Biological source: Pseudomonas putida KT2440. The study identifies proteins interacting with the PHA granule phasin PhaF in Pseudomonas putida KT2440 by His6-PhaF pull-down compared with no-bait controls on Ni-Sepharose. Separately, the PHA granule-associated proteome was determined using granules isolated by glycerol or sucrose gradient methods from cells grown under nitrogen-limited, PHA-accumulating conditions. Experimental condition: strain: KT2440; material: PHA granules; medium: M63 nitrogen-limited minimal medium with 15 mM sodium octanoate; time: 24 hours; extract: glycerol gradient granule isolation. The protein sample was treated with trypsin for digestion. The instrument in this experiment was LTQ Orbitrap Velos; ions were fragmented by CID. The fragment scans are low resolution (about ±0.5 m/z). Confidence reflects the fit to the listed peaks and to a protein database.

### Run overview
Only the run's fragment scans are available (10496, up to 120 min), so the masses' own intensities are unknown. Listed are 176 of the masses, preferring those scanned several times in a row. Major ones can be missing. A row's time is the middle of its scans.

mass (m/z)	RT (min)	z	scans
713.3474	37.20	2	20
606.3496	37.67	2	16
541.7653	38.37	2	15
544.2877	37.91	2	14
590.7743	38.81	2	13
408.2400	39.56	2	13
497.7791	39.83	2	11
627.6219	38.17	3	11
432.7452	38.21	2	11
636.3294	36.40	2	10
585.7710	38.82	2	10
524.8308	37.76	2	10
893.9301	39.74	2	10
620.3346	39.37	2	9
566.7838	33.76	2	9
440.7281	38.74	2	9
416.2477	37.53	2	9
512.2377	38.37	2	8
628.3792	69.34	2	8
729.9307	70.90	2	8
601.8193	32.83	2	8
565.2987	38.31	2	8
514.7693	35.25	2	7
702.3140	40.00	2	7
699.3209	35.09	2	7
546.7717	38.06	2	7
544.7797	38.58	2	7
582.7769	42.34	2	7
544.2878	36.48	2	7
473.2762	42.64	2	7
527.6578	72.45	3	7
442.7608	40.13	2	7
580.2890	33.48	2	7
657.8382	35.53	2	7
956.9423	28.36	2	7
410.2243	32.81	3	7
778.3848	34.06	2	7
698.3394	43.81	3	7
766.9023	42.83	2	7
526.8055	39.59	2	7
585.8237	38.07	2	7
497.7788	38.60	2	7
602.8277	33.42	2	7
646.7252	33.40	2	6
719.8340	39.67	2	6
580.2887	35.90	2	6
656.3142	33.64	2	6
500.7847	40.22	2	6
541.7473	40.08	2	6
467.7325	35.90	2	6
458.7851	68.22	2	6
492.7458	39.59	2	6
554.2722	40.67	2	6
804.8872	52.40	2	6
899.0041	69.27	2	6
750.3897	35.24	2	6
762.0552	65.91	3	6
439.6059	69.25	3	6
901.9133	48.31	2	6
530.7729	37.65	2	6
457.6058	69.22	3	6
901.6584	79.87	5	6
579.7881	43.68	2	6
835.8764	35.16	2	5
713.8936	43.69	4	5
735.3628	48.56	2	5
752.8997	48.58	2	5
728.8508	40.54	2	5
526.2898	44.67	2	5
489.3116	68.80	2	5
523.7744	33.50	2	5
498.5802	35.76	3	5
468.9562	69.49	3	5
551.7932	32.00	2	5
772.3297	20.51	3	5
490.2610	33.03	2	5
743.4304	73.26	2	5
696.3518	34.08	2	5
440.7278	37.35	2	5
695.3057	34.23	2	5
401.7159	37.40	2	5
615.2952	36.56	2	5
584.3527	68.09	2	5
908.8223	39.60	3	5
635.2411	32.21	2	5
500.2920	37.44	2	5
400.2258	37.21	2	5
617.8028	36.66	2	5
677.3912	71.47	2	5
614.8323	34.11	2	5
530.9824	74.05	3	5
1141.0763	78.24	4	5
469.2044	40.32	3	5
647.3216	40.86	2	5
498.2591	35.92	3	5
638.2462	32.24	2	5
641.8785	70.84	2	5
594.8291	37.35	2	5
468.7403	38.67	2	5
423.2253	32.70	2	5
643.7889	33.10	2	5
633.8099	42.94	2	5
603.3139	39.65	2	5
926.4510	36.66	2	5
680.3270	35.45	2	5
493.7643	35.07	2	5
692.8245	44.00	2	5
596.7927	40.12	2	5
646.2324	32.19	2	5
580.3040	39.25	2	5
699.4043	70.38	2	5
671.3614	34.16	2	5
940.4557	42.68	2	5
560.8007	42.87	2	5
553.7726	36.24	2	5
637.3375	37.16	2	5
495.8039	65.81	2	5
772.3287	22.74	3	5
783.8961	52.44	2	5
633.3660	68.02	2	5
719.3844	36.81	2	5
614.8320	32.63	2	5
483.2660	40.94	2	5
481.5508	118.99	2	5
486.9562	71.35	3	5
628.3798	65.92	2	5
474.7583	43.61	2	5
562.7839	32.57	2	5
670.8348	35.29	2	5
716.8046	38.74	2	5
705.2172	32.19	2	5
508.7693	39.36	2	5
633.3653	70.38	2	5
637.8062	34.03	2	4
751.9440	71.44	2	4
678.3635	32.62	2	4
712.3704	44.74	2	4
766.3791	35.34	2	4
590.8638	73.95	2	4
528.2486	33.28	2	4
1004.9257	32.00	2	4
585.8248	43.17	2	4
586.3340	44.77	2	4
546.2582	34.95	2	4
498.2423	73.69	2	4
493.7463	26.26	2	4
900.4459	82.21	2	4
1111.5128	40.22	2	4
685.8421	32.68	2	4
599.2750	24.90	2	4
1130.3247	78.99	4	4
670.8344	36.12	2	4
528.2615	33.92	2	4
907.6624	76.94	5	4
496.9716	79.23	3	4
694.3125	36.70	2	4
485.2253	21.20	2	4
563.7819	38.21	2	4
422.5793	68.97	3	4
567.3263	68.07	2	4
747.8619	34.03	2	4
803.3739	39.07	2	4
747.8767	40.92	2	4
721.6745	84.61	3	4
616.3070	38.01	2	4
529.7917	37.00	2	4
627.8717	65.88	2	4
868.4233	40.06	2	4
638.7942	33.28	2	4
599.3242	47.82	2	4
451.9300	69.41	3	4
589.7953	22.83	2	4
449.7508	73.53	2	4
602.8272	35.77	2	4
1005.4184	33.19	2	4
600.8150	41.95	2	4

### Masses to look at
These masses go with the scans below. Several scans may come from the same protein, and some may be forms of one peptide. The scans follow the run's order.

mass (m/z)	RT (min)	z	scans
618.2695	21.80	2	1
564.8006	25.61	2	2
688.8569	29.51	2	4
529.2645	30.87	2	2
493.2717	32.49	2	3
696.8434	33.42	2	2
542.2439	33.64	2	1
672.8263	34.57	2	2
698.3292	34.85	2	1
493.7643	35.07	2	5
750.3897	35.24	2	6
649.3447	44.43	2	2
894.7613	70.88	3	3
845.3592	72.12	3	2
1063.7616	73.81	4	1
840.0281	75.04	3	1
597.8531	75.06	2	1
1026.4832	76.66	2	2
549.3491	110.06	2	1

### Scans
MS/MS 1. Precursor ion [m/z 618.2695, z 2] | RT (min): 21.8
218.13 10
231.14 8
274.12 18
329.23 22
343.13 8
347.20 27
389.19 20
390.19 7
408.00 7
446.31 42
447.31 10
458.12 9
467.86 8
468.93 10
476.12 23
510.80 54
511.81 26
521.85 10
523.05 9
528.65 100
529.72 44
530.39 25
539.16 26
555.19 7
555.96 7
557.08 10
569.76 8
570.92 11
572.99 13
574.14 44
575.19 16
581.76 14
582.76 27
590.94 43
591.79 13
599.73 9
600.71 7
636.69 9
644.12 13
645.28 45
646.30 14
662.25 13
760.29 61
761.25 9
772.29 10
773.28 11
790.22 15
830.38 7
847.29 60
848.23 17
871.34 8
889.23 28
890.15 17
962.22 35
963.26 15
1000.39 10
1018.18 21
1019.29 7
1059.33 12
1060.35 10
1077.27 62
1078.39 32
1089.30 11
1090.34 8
Identified fragments:
218.13: y2
274.12: b3
347.20: y3
389.19: b4
390.19: b4 13C
446.31: y4
447.31: y4 13C
458.12: b5-H2O
476.12: b5
539.16: y10++
572.99: b6-H2O
574.14: y5
575.19: y5 13C
590.94: b6
591.79: b6 13C
644.12: b7-H2O
645.28: y6
646.30: y6 13C
662.25: b7
760.29: y7
761.25: y7 13C
772.29: b8-H2O
790.22: b8
830.38: y8-NH3
847.29: y8
848.23: y8 13C
871.34: b9-H2O
889.23: b9
890.15: b9 13C
962.22: y9
963.26: y9 13C
1000.39: b10-H2O
1018.18: b10
1019.29: b10 13C
1059.33: y10-H2O
1077.27: y10
1078.39: y10 13C
1089.30: b11
1090.34: b11 13C
Possible sequences:
* SADDSDAQVEAK (0.99)

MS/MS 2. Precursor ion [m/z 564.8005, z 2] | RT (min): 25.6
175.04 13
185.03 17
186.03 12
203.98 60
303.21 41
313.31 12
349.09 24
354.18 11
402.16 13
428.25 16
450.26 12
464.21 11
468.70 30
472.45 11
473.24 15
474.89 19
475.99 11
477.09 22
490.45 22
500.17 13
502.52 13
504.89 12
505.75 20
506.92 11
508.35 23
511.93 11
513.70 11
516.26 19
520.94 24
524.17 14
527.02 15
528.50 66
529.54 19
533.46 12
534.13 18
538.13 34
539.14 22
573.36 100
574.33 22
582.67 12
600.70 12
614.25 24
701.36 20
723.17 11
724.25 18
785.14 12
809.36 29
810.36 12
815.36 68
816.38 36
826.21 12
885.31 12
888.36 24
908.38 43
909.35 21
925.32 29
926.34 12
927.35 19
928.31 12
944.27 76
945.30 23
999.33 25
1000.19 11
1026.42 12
Identified fragments:
185.03: b2
203.98: y2
303.21: y3
402.16: y4
428.25: b4
508.35: y10++
516.26: y5
538.13: b5-H2O
573.36: y6
574.33: y6 13C
701.36: y7
809.36: b8-NH3
810.36: b8-NH3 13C
815.36: y8
816.38: y8 13C
826.21: b8
908.38: b9-NH3
909.35: b9-NH3 13C
925.32: b9
926.34: b9 13C
927.35: y9-NH3
928.31: y9-NH3 13C
944.27: y9
945.30: y9 13C
Possible sequences:
* IAENQGNVVGK (0.99)

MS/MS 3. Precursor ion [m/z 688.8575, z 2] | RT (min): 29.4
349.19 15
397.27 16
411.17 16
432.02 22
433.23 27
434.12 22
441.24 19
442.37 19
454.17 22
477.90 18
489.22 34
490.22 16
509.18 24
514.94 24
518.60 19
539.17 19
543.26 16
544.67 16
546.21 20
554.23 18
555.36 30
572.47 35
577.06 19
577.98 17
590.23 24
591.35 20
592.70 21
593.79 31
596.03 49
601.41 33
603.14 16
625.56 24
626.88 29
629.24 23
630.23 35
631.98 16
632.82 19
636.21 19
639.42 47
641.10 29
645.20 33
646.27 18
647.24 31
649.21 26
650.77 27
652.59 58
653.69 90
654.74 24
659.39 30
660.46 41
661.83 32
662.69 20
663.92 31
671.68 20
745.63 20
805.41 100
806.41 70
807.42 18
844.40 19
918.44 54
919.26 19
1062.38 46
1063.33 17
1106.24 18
Identified fragments:
441.24: b6-H2O
489.22: y4
554.23: b7-H2O
590.23: y5
596.03: y12++
639.42: y13++
805.41: y7
918.44: y8
919.26: y8 13C
1062.38: y10
1063.33: y10 13C
Possible sequences:
* VSGAGSIQSTNTVR (0.99)

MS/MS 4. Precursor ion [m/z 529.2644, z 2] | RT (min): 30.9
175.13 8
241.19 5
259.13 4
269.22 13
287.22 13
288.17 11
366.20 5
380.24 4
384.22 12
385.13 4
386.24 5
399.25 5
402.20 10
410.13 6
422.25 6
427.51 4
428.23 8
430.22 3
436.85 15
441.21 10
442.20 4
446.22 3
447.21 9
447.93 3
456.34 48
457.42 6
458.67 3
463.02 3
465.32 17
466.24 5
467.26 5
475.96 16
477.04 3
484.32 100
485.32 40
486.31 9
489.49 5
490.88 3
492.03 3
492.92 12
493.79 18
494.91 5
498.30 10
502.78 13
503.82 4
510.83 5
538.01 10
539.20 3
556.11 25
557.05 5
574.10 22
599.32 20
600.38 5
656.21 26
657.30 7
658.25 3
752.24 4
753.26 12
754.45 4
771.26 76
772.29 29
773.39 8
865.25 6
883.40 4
Identified fragments:
175.13: y1
259.13: a4
269.22: b4-H2O
287.22: b4
384.22: b5-H2O
402.20: b5
436.85: y8++
441.21: b6-H2O
456.34: y9-H2O++
465.32: y9++
467.26: y4-NH3
484.32: y4
485.32: y4 13C
493.79: y10++
556.11: b7-H2O
574.10: b7
599.32: y5
600.38: y5 13C
656.21: y6
657.30: y6 13C
752.24: b9-H2O
753.26: b9-NH3 or y7-H2O
771.26: y7
772.29: y7 13C
865.25: b10-H2O
883.40: b10
Possible sequences:
* AGGTN[+0.9840]GDPVLR (0.99)

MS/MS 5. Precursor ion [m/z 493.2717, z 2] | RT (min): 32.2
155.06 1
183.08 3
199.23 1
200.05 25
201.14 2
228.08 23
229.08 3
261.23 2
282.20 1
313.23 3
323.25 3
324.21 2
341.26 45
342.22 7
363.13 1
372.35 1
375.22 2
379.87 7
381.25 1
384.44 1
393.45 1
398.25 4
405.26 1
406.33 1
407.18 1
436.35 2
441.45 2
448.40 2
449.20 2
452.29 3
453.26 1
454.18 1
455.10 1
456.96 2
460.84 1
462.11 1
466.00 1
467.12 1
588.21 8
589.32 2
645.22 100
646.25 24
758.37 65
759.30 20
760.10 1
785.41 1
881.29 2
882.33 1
Identified fragments:
200.05: a2
228.08: b2
313.23: a3
341.26: b3
379.87: y8++
398.25: b4
436.35: y9++
588.21: y6
589.32: y6 13C
645.22: y7
646.25: y7 13C
758.37: y8
759.30: y8 13C
Possible sequences:
* NLIGVNNGGK (0.99)

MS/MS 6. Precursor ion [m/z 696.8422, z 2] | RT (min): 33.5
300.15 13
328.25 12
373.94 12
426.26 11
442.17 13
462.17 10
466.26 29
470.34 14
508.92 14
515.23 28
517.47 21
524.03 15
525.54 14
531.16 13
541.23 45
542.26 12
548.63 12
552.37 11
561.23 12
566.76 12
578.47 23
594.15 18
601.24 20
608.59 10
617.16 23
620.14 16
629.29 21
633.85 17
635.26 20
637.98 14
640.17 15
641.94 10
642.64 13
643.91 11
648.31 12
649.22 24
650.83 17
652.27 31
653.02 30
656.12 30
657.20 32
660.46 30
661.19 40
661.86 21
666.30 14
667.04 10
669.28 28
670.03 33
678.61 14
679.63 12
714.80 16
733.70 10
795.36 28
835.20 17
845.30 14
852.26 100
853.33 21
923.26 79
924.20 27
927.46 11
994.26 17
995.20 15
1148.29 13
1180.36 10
Identified fragments:
300.15: a3
328.25: b3
442.17: a5
462.17: y9++
466.26: y4
470.34: b5
541.23: b6
542.26: b6 13C
594.15: y5
795.36: y7
852.26: y8
853.33: y8 13C
923.26: y9
924.20: y9 13C
927.46: b10
994.26: y10
1180.36: y12
Possible sequences:
* VLDAAAGNSQGYAR (0.99)

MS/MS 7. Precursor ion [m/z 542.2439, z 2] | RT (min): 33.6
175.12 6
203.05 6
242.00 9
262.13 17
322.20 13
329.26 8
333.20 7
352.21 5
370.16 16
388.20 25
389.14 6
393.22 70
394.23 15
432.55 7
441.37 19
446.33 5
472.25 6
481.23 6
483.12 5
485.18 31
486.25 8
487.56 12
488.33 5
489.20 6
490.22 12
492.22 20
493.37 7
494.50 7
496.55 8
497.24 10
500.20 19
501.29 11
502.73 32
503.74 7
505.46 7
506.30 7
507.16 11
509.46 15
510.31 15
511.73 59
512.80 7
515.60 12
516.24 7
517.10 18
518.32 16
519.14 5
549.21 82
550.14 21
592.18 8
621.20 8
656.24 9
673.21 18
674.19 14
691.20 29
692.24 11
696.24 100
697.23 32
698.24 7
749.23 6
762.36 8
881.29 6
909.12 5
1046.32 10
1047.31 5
Identified fragments:
203.05: b2
242.00: b3-H2O
322.20: y2
370.16: b4-H2O
388.20: b4
389.14: b4 13C
393.22: y3
394.23: y3 13C
441.37: y8++
485.18: y9++
492.22: y4
493.37: y4 13C
507.16: a5
517.10: b5-H2O
549.21: y5
550.14: y5 13C
592.18: b6
673.21: b7-H2O
691.20: b7
692.24: b7 13C
696.24: y6
697.23: y6 13C
762.36: b8
Possible sequences:
* DSGQFGVAM[+15.9949]R (0.99)

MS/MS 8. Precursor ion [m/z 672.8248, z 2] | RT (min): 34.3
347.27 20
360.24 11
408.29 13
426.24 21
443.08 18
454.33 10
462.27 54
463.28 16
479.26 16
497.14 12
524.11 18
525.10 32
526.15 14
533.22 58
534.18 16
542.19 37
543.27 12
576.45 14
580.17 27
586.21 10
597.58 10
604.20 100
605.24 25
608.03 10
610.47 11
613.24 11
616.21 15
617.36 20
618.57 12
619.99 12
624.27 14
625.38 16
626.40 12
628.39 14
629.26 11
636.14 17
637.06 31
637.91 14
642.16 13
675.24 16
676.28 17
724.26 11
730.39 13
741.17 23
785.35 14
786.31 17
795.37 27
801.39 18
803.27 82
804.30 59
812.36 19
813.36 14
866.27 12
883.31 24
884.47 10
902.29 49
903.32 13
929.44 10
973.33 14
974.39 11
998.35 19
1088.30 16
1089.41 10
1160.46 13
Identified fragments:
443.08: b5
462.27: y4
463.28: y4 13C
524.11: b6-H2O
525.10: b6-NH3
526.15: b6-NH3 13C
533.22: y5
534.18: y5 13C
542.19: b6
543.27: b6 13C
580.17: y12++
586.21: y6-H2O
604.20: y6
605.24: y6 13C
637.06: y13++
675.24: y7
724.26: b8-NH3
741.17: b8
786.31: y8-NH3
803.27: y8
812.36: b9
866.27: b10-NH3
883.31: b10
884.47: b10 13C
902.29: y9
903.32: y9 13C
973.33: y10
974.39: y10 13C
998.35: b11
1088.30: y11
1089.41: y11 13C
Possible sequences:
* ANADAVQAAADTAR (0.99)

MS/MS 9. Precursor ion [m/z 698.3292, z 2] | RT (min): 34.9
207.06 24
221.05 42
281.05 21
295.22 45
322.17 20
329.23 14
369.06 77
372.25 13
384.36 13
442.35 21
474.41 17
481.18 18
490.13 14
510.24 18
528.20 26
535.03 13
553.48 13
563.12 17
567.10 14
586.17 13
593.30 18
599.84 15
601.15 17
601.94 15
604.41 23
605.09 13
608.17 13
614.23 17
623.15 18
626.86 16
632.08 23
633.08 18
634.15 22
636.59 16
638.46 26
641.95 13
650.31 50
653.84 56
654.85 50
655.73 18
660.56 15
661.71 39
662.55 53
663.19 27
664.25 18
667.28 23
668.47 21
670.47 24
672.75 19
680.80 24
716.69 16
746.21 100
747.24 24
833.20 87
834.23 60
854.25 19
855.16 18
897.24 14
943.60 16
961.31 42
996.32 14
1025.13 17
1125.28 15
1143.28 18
Identified fragments:
207.06: a2
322.17: b3
481.18: y8++
563.12: b5
650.31: b6
746.21: y6
833.20: y7
834.23: y7 13C
961.31: y8
Possible sequences:
* YASLQSPPTM[+15.9949]ER (0.90)

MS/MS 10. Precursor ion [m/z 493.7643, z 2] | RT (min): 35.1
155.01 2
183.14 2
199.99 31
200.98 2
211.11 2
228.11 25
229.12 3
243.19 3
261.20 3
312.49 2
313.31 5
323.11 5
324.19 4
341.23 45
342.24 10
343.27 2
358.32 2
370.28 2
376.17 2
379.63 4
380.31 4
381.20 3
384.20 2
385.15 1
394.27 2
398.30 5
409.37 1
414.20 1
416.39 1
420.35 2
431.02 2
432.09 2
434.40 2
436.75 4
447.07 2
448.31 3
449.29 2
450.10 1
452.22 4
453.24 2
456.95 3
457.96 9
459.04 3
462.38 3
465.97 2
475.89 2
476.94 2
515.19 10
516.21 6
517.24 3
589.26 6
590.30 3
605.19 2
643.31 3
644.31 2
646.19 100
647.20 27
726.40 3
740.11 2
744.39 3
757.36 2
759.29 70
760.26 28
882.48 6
Compared with scan 5, the neutral mass is about 0.99 Da heavier. Recurring here: that scan's b2, b3, b4 and y9++.
Identified fragments:
199.99: a2
228.11: b2
243.19: y3-H2O
261.20: y3
313.31: a3
323.11: b3-H2O
341.23: b3
370.28: a4
398.30: b4
436.75: y9++
589.26: y6
590.30: y6 13C
646.19: y7
647.20: y7 13C
726.40: b7
759.29: y8
760.26: y8 13C
Possible sequences:
* NLIGVNN[+0.9840]GGK (0.98)

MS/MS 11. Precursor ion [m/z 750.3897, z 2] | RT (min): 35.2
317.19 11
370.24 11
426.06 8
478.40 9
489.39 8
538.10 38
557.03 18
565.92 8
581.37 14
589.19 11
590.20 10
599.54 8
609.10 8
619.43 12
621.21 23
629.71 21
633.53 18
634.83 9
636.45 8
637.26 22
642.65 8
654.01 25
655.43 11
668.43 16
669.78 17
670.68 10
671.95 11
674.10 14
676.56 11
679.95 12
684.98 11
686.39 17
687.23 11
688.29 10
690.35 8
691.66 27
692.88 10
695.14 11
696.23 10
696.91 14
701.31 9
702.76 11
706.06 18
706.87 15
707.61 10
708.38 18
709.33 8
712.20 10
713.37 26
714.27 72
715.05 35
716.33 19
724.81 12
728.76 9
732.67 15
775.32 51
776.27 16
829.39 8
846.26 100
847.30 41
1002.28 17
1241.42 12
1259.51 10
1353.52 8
Identified fragments:
317.19: y3
370.24: b3
538.10: b5-NH3
565.92: y12++
629.71: y13++
637.26: b6-NH3
654.01: b6
686.39: y14++
775.32: y8
776.27: y8 13C
846.26: y9
847.30: y9 13C
1002.28: y11
1241.42: y13-NH3
Possible sequences:
* QLQQGVAGQTGDLGK (0.99)

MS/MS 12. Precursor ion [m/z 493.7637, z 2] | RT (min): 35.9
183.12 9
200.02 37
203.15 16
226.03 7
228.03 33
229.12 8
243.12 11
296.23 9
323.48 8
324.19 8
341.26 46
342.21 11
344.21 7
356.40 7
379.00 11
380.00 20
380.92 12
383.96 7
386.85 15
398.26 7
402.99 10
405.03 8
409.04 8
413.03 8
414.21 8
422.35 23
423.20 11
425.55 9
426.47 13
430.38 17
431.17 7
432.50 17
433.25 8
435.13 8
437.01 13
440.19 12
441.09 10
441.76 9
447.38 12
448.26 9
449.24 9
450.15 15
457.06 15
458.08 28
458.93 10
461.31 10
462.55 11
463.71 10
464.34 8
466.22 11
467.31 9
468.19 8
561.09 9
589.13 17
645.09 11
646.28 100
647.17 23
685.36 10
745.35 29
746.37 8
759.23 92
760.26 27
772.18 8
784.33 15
Identified fragments:
200.02: a2
228.03: b2
243.12: y3-H2O
323.48: y7++
324.19: b3-NH3
341.26: b3
380.00: b4-H2O or y8++
398.26: b4
589.13: y6
646.28: y7
647.17: y7 13C
759.23: y8
760.26: y8 13C
Possible sequences:
* NLIGVNN[+0.9840]GGK (0.35)

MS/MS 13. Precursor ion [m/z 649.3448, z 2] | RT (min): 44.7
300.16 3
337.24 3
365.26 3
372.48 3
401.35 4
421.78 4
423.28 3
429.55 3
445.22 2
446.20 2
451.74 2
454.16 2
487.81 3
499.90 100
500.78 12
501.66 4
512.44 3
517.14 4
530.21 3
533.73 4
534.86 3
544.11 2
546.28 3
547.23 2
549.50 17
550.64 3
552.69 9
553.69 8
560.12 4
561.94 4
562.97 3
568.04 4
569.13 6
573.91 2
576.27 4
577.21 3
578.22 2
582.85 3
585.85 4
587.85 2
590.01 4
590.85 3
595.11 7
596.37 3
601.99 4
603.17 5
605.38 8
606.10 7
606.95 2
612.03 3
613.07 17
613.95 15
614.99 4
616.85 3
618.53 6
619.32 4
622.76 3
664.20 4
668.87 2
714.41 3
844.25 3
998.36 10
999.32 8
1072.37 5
Identified fragments: no ion series assigned
Possible sequences: no reliable match

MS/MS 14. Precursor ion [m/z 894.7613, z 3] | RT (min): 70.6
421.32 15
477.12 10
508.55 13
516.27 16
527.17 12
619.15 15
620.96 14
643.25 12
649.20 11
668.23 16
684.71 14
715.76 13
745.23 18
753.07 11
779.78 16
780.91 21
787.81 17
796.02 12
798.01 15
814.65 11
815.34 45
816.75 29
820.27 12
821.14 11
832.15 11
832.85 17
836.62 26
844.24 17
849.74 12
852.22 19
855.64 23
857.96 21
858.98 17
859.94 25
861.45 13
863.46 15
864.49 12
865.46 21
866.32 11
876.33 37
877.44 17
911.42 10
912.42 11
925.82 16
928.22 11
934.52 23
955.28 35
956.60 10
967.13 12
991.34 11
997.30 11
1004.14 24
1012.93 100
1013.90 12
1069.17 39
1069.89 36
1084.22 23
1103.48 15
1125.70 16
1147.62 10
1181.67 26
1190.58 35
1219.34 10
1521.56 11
Identified fragments:
508.55: y10++
527.17: b6-H2O
643.25: y6
715.76: y13++
753.07: b14++
815.34: y8
844.24: b9
934.52: b17++
955.28: y17++
991.34: b10
1012.93: y18++
1069.17: y19++
1190.58: y21++
Possible sequences:
* SSGAELLDAFVYHNYSIGDQPGSVR (0.99)

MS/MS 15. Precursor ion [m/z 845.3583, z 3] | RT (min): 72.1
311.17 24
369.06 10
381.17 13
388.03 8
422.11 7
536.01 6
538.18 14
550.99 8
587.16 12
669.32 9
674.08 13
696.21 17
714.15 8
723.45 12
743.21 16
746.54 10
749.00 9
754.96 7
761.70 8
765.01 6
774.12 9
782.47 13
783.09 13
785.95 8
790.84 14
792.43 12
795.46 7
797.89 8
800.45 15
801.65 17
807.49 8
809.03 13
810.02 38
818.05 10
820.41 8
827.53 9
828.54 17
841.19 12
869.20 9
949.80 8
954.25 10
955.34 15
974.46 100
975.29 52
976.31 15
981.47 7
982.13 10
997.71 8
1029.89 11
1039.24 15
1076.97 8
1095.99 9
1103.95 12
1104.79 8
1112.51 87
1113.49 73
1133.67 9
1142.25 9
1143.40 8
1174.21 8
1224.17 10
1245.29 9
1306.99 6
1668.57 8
Identified fragments:
311.17: b2
381.17: y3-H2O
587.16: b4
674.08: b11++
761.70: y12++
790.84: b13++
807.49: y6
869.20: y14++
954.25: y7
974.46: y16++
1039.24: y17++
1112.51: y18++
Possible sequences:
* YM[+15.9949]FEPLDTEFGAYFMNYHSR (0.90)

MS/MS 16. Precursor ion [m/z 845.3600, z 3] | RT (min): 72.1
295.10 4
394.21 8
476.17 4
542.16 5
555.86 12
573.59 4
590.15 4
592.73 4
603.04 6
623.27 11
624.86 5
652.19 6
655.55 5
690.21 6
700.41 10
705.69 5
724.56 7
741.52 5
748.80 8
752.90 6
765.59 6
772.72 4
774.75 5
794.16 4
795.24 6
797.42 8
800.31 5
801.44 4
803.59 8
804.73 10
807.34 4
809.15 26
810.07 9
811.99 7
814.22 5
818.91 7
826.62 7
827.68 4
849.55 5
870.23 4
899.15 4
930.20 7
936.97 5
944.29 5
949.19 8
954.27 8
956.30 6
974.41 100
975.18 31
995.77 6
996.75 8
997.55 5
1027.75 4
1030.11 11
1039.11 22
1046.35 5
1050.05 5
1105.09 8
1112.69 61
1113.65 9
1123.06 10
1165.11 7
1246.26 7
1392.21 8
Same precursor as scan 15 and at about the same time. Recurring here: scan 15's y6, y7, y16++, y17++ and y18++.
Identified fragments:
623.27: y10++
700.41: b12-H2O++
797.42: b6
807.34: y6
811.99: y13++
954.27: y7
974.41: y16++
1030.11: y17-H2O++
1039.11: y17++
1112.69: y18++
Possible sequences:
* YM[+15.9949]FEPLDTEFGAYFMNYHSR (0.90)

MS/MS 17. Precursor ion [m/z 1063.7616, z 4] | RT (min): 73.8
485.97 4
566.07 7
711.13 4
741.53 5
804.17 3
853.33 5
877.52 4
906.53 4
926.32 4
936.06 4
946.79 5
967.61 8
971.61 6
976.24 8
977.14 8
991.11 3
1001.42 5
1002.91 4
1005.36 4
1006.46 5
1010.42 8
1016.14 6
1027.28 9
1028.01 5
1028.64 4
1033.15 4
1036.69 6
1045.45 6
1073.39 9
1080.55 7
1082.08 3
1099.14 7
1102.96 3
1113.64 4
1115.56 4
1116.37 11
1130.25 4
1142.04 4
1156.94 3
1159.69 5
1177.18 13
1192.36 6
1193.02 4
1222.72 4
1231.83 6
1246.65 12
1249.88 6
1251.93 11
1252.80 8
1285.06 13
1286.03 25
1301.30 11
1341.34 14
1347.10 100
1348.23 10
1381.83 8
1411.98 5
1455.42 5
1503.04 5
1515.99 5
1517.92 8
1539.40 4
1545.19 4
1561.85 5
Identified fragments:
906.53: b7
976.24: y9
1005.36: b8
1010.42: y29+++
1116.37: y32+++
1246.65: y35+++
1251.93: y24++
1285.06: y36+++
1347.10: y37+++
1517.92: b27++
Possible sequences:
* VIWDYNDVFAGINLKPSVAWSHDVSGYSPGPGANFEEGR with an M+1 precursor (0.65)
* VIWDYNDVFAGIN[+0.9840]LKPSVAWSHDVSGYSPGPGANFEEGR (0.10)

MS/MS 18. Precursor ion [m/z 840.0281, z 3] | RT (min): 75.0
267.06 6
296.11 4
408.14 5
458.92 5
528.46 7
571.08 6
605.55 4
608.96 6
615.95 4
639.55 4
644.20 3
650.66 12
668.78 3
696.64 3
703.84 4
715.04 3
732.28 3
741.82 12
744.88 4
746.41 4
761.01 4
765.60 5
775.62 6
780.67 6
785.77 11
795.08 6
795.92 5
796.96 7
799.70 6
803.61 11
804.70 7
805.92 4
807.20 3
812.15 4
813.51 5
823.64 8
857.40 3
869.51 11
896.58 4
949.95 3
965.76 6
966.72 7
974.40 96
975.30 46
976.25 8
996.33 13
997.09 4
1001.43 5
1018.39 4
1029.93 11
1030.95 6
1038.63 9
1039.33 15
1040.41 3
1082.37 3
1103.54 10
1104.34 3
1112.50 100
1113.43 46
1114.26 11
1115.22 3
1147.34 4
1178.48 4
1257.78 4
Against scan 15, this peptide measures about 15.99 Da lighter. Shared peaks include scan 15's y14++, y16++, y17++ and y18++. Moved by the same mass: scan 15's b4 to 571.08.
Identified fragments:
267.06: a2
571.08: b4
785.77: y19+++
869.51: y14++
896.58: b7
974.40: y16++
1029.93: y17-H2O++
1039.33: y17++
1103.54: y18-H2O++
1112.50: y18++
Possible sequences:
* YMFEPLDTEFGAYFMNYHSR (0.90)

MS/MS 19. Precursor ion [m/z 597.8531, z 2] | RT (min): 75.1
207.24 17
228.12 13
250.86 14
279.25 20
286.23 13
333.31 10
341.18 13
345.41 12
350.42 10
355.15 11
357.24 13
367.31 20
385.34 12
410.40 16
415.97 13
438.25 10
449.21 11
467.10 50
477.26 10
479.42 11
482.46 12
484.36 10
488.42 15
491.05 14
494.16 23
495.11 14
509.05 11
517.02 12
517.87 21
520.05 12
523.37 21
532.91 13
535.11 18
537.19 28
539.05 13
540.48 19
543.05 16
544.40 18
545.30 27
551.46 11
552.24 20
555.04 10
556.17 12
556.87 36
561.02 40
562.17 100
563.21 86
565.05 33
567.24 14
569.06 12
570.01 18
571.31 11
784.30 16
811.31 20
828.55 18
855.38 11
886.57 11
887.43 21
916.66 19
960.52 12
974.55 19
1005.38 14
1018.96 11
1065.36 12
Identified fragments: no ion series assigned
Possible sequences: unidentified

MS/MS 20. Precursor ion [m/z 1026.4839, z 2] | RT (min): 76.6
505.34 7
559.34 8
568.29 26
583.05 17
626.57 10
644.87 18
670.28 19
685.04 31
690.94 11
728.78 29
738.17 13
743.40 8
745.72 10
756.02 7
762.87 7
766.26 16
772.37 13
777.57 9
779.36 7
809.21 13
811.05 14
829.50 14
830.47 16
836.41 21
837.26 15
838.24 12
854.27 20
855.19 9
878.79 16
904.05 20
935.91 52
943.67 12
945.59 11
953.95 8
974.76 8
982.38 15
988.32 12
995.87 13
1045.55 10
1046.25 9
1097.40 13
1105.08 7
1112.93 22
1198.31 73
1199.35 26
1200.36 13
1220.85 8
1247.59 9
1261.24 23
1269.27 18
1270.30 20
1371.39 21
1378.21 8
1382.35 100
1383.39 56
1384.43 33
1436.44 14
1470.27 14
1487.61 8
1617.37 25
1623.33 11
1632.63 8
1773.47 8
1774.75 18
Identified fragments:
583.05: y5
670.28: y6
766.26: y7-NH3
809.21: a7
854.27: y8
855.19: y8 13C
935.91: y17-H2O++
1198.31: b10
1199.35: b10 13C
1269.27: b11
1371.39: y12
1382.35: b12
1383.39: b12 13C
Possible sequences:
* YSTVDDRDFVALSFGVNF (0.99)

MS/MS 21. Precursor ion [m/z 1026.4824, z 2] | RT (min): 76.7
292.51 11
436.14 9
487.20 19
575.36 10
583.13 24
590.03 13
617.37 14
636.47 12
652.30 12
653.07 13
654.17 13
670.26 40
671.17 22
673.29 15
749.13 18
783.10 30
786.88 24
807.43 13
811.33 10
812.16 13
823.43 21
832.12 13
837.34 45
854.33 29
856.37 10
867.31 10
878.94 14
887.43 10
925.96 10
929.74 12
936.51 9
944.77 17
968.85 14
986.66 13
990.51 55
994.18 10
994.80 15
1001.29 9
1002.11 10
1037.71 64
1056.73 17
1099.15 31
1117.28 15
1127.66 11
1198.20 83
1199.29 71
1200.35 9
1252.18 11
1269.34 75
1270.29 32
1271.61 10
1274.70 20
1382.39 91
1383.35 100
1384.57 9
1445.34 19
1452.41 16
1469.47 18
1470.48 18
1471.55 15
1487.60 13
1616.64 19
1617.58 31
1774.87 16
The same precursor as scan 20 and at about the same time. The peaks in common include scan 20's b10, b11, b12, y5, y6 and y8.
Identified fragments:
436.14: y4
583.13: y5
653.07: a6 or y6-NH3
670.26: y6
671.17: y6 13C
783.10: y7
837.34: b7 or b15++
854.33: y8
944.77: y17++
1099.15: b9
1198.20: b10
1199.29: b10 13C
1269.34: b11
1270.29: b11 13C
1382.39: b12
1452.41: b13-NH3
1469.47: b13
1470.48: b13 13C
1616.64: b14
Possible sequences:
* YSTVDDRDFVALSFGVNF (0.99)

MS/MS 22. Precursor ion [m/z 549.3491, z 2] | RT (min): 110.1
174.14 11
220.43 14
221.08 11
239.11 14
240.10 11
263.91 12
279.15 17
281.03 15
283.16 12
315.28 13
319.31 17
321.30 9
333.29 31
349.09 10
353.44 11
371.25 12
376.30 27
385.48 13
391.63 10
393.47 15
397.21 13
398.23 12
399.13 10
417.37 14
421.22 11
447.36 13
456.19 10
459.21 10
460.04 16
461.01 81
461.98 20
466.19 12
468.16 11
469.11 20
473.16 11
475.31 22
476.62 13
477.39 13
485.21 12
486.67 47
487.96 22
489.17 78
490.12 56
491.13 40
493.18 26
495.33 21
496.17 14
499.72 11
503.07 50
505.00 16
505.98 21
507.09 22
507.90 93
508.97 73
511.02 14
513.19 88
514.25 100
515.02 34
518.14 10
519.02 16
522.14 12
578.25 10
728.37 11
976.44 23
Identified fragments: no ion series assigned
Possible sequences: unidentified

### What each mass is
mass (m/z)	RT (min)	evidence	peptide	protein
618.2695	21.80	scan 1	SADDSDAQVEAK	Iron-sulfur cluster-binding protein (Q88F40)
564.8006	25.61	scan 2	IAENQGNVVGK	oprC
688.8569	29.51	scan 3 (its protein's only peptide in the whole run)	VSGAGSIQSTNTVR	Lipoprotein (A0A140FWR3) (rests on one peptide)
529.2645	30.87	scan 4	AGGTN[+0.9840]GDPVLR	oprC
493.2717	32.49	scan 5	NLIGVNNGGK	Adhesin (Q88PT3)
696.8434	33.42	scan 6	VLDAAAGNSQGYAR	oprC
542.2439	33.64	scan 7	DSGQFGVAM[+15.9949]R	Adhesin (Q88PT3)
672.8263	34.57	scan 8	ANADAVQAAADTAR	Efflux transporter (Q88RF1)
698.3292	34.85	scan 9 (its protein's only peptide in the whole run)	YASLQSPPTM[+15.9949]ER	Uncharacterized protein (Q88HB9) (rests on one peptide)
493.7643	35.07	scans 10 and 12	NLIGVNN[+0.9840]GGK	Adhesin (Q88PT3)
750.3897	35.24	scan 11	QLQQGVAGQTGDLGK	ATPase (Q88PD1)
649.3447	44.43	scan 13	not assigned	-
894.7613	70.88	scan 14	SSGAELLDAFVYHNYSIGDQPGSVR	Adhesin (Q88PT3)
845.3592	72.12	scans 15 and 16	YM[+15.9949]FEPLDTEFGAYFMNYHSR	Adhesin (Q88PT3)
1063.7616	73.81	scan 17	VIWDYNDVFAGINLKPSVAWSHDVSGYSPGPGANFEEGR with an M+1 precursor (uncertain)	Adhesin (Q88PT3), if the peptide is right
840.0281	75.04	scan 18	YMFEPLDTEFGAYFMNYHSR	Adhesin (Q88PT3)
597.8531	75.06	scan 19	not assigned	-
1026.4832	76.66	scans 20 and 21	YSTVDDRDFVALSFGVNF	Adhesin (Q88PT3)
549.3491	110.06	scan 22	not assigned	-

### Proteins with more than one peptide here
- Scans 2, 4 and 6: 3 peptides of Outer membrane copper receptor OprC (oprC, Q88DI7). These scans cover residues 92-102, 192-205 and 604-614 of its 688 residues.
- Scans 5, 7, 10, 14, 15, 16, 18, 20 and 21: 5 peptides of Adhesin (PP_0765, Q88PT3). These scans cover residues 59-68, 139-163, 296-325 and 611-628 of its 628 residues. Scans 12 and 17 may belong here too.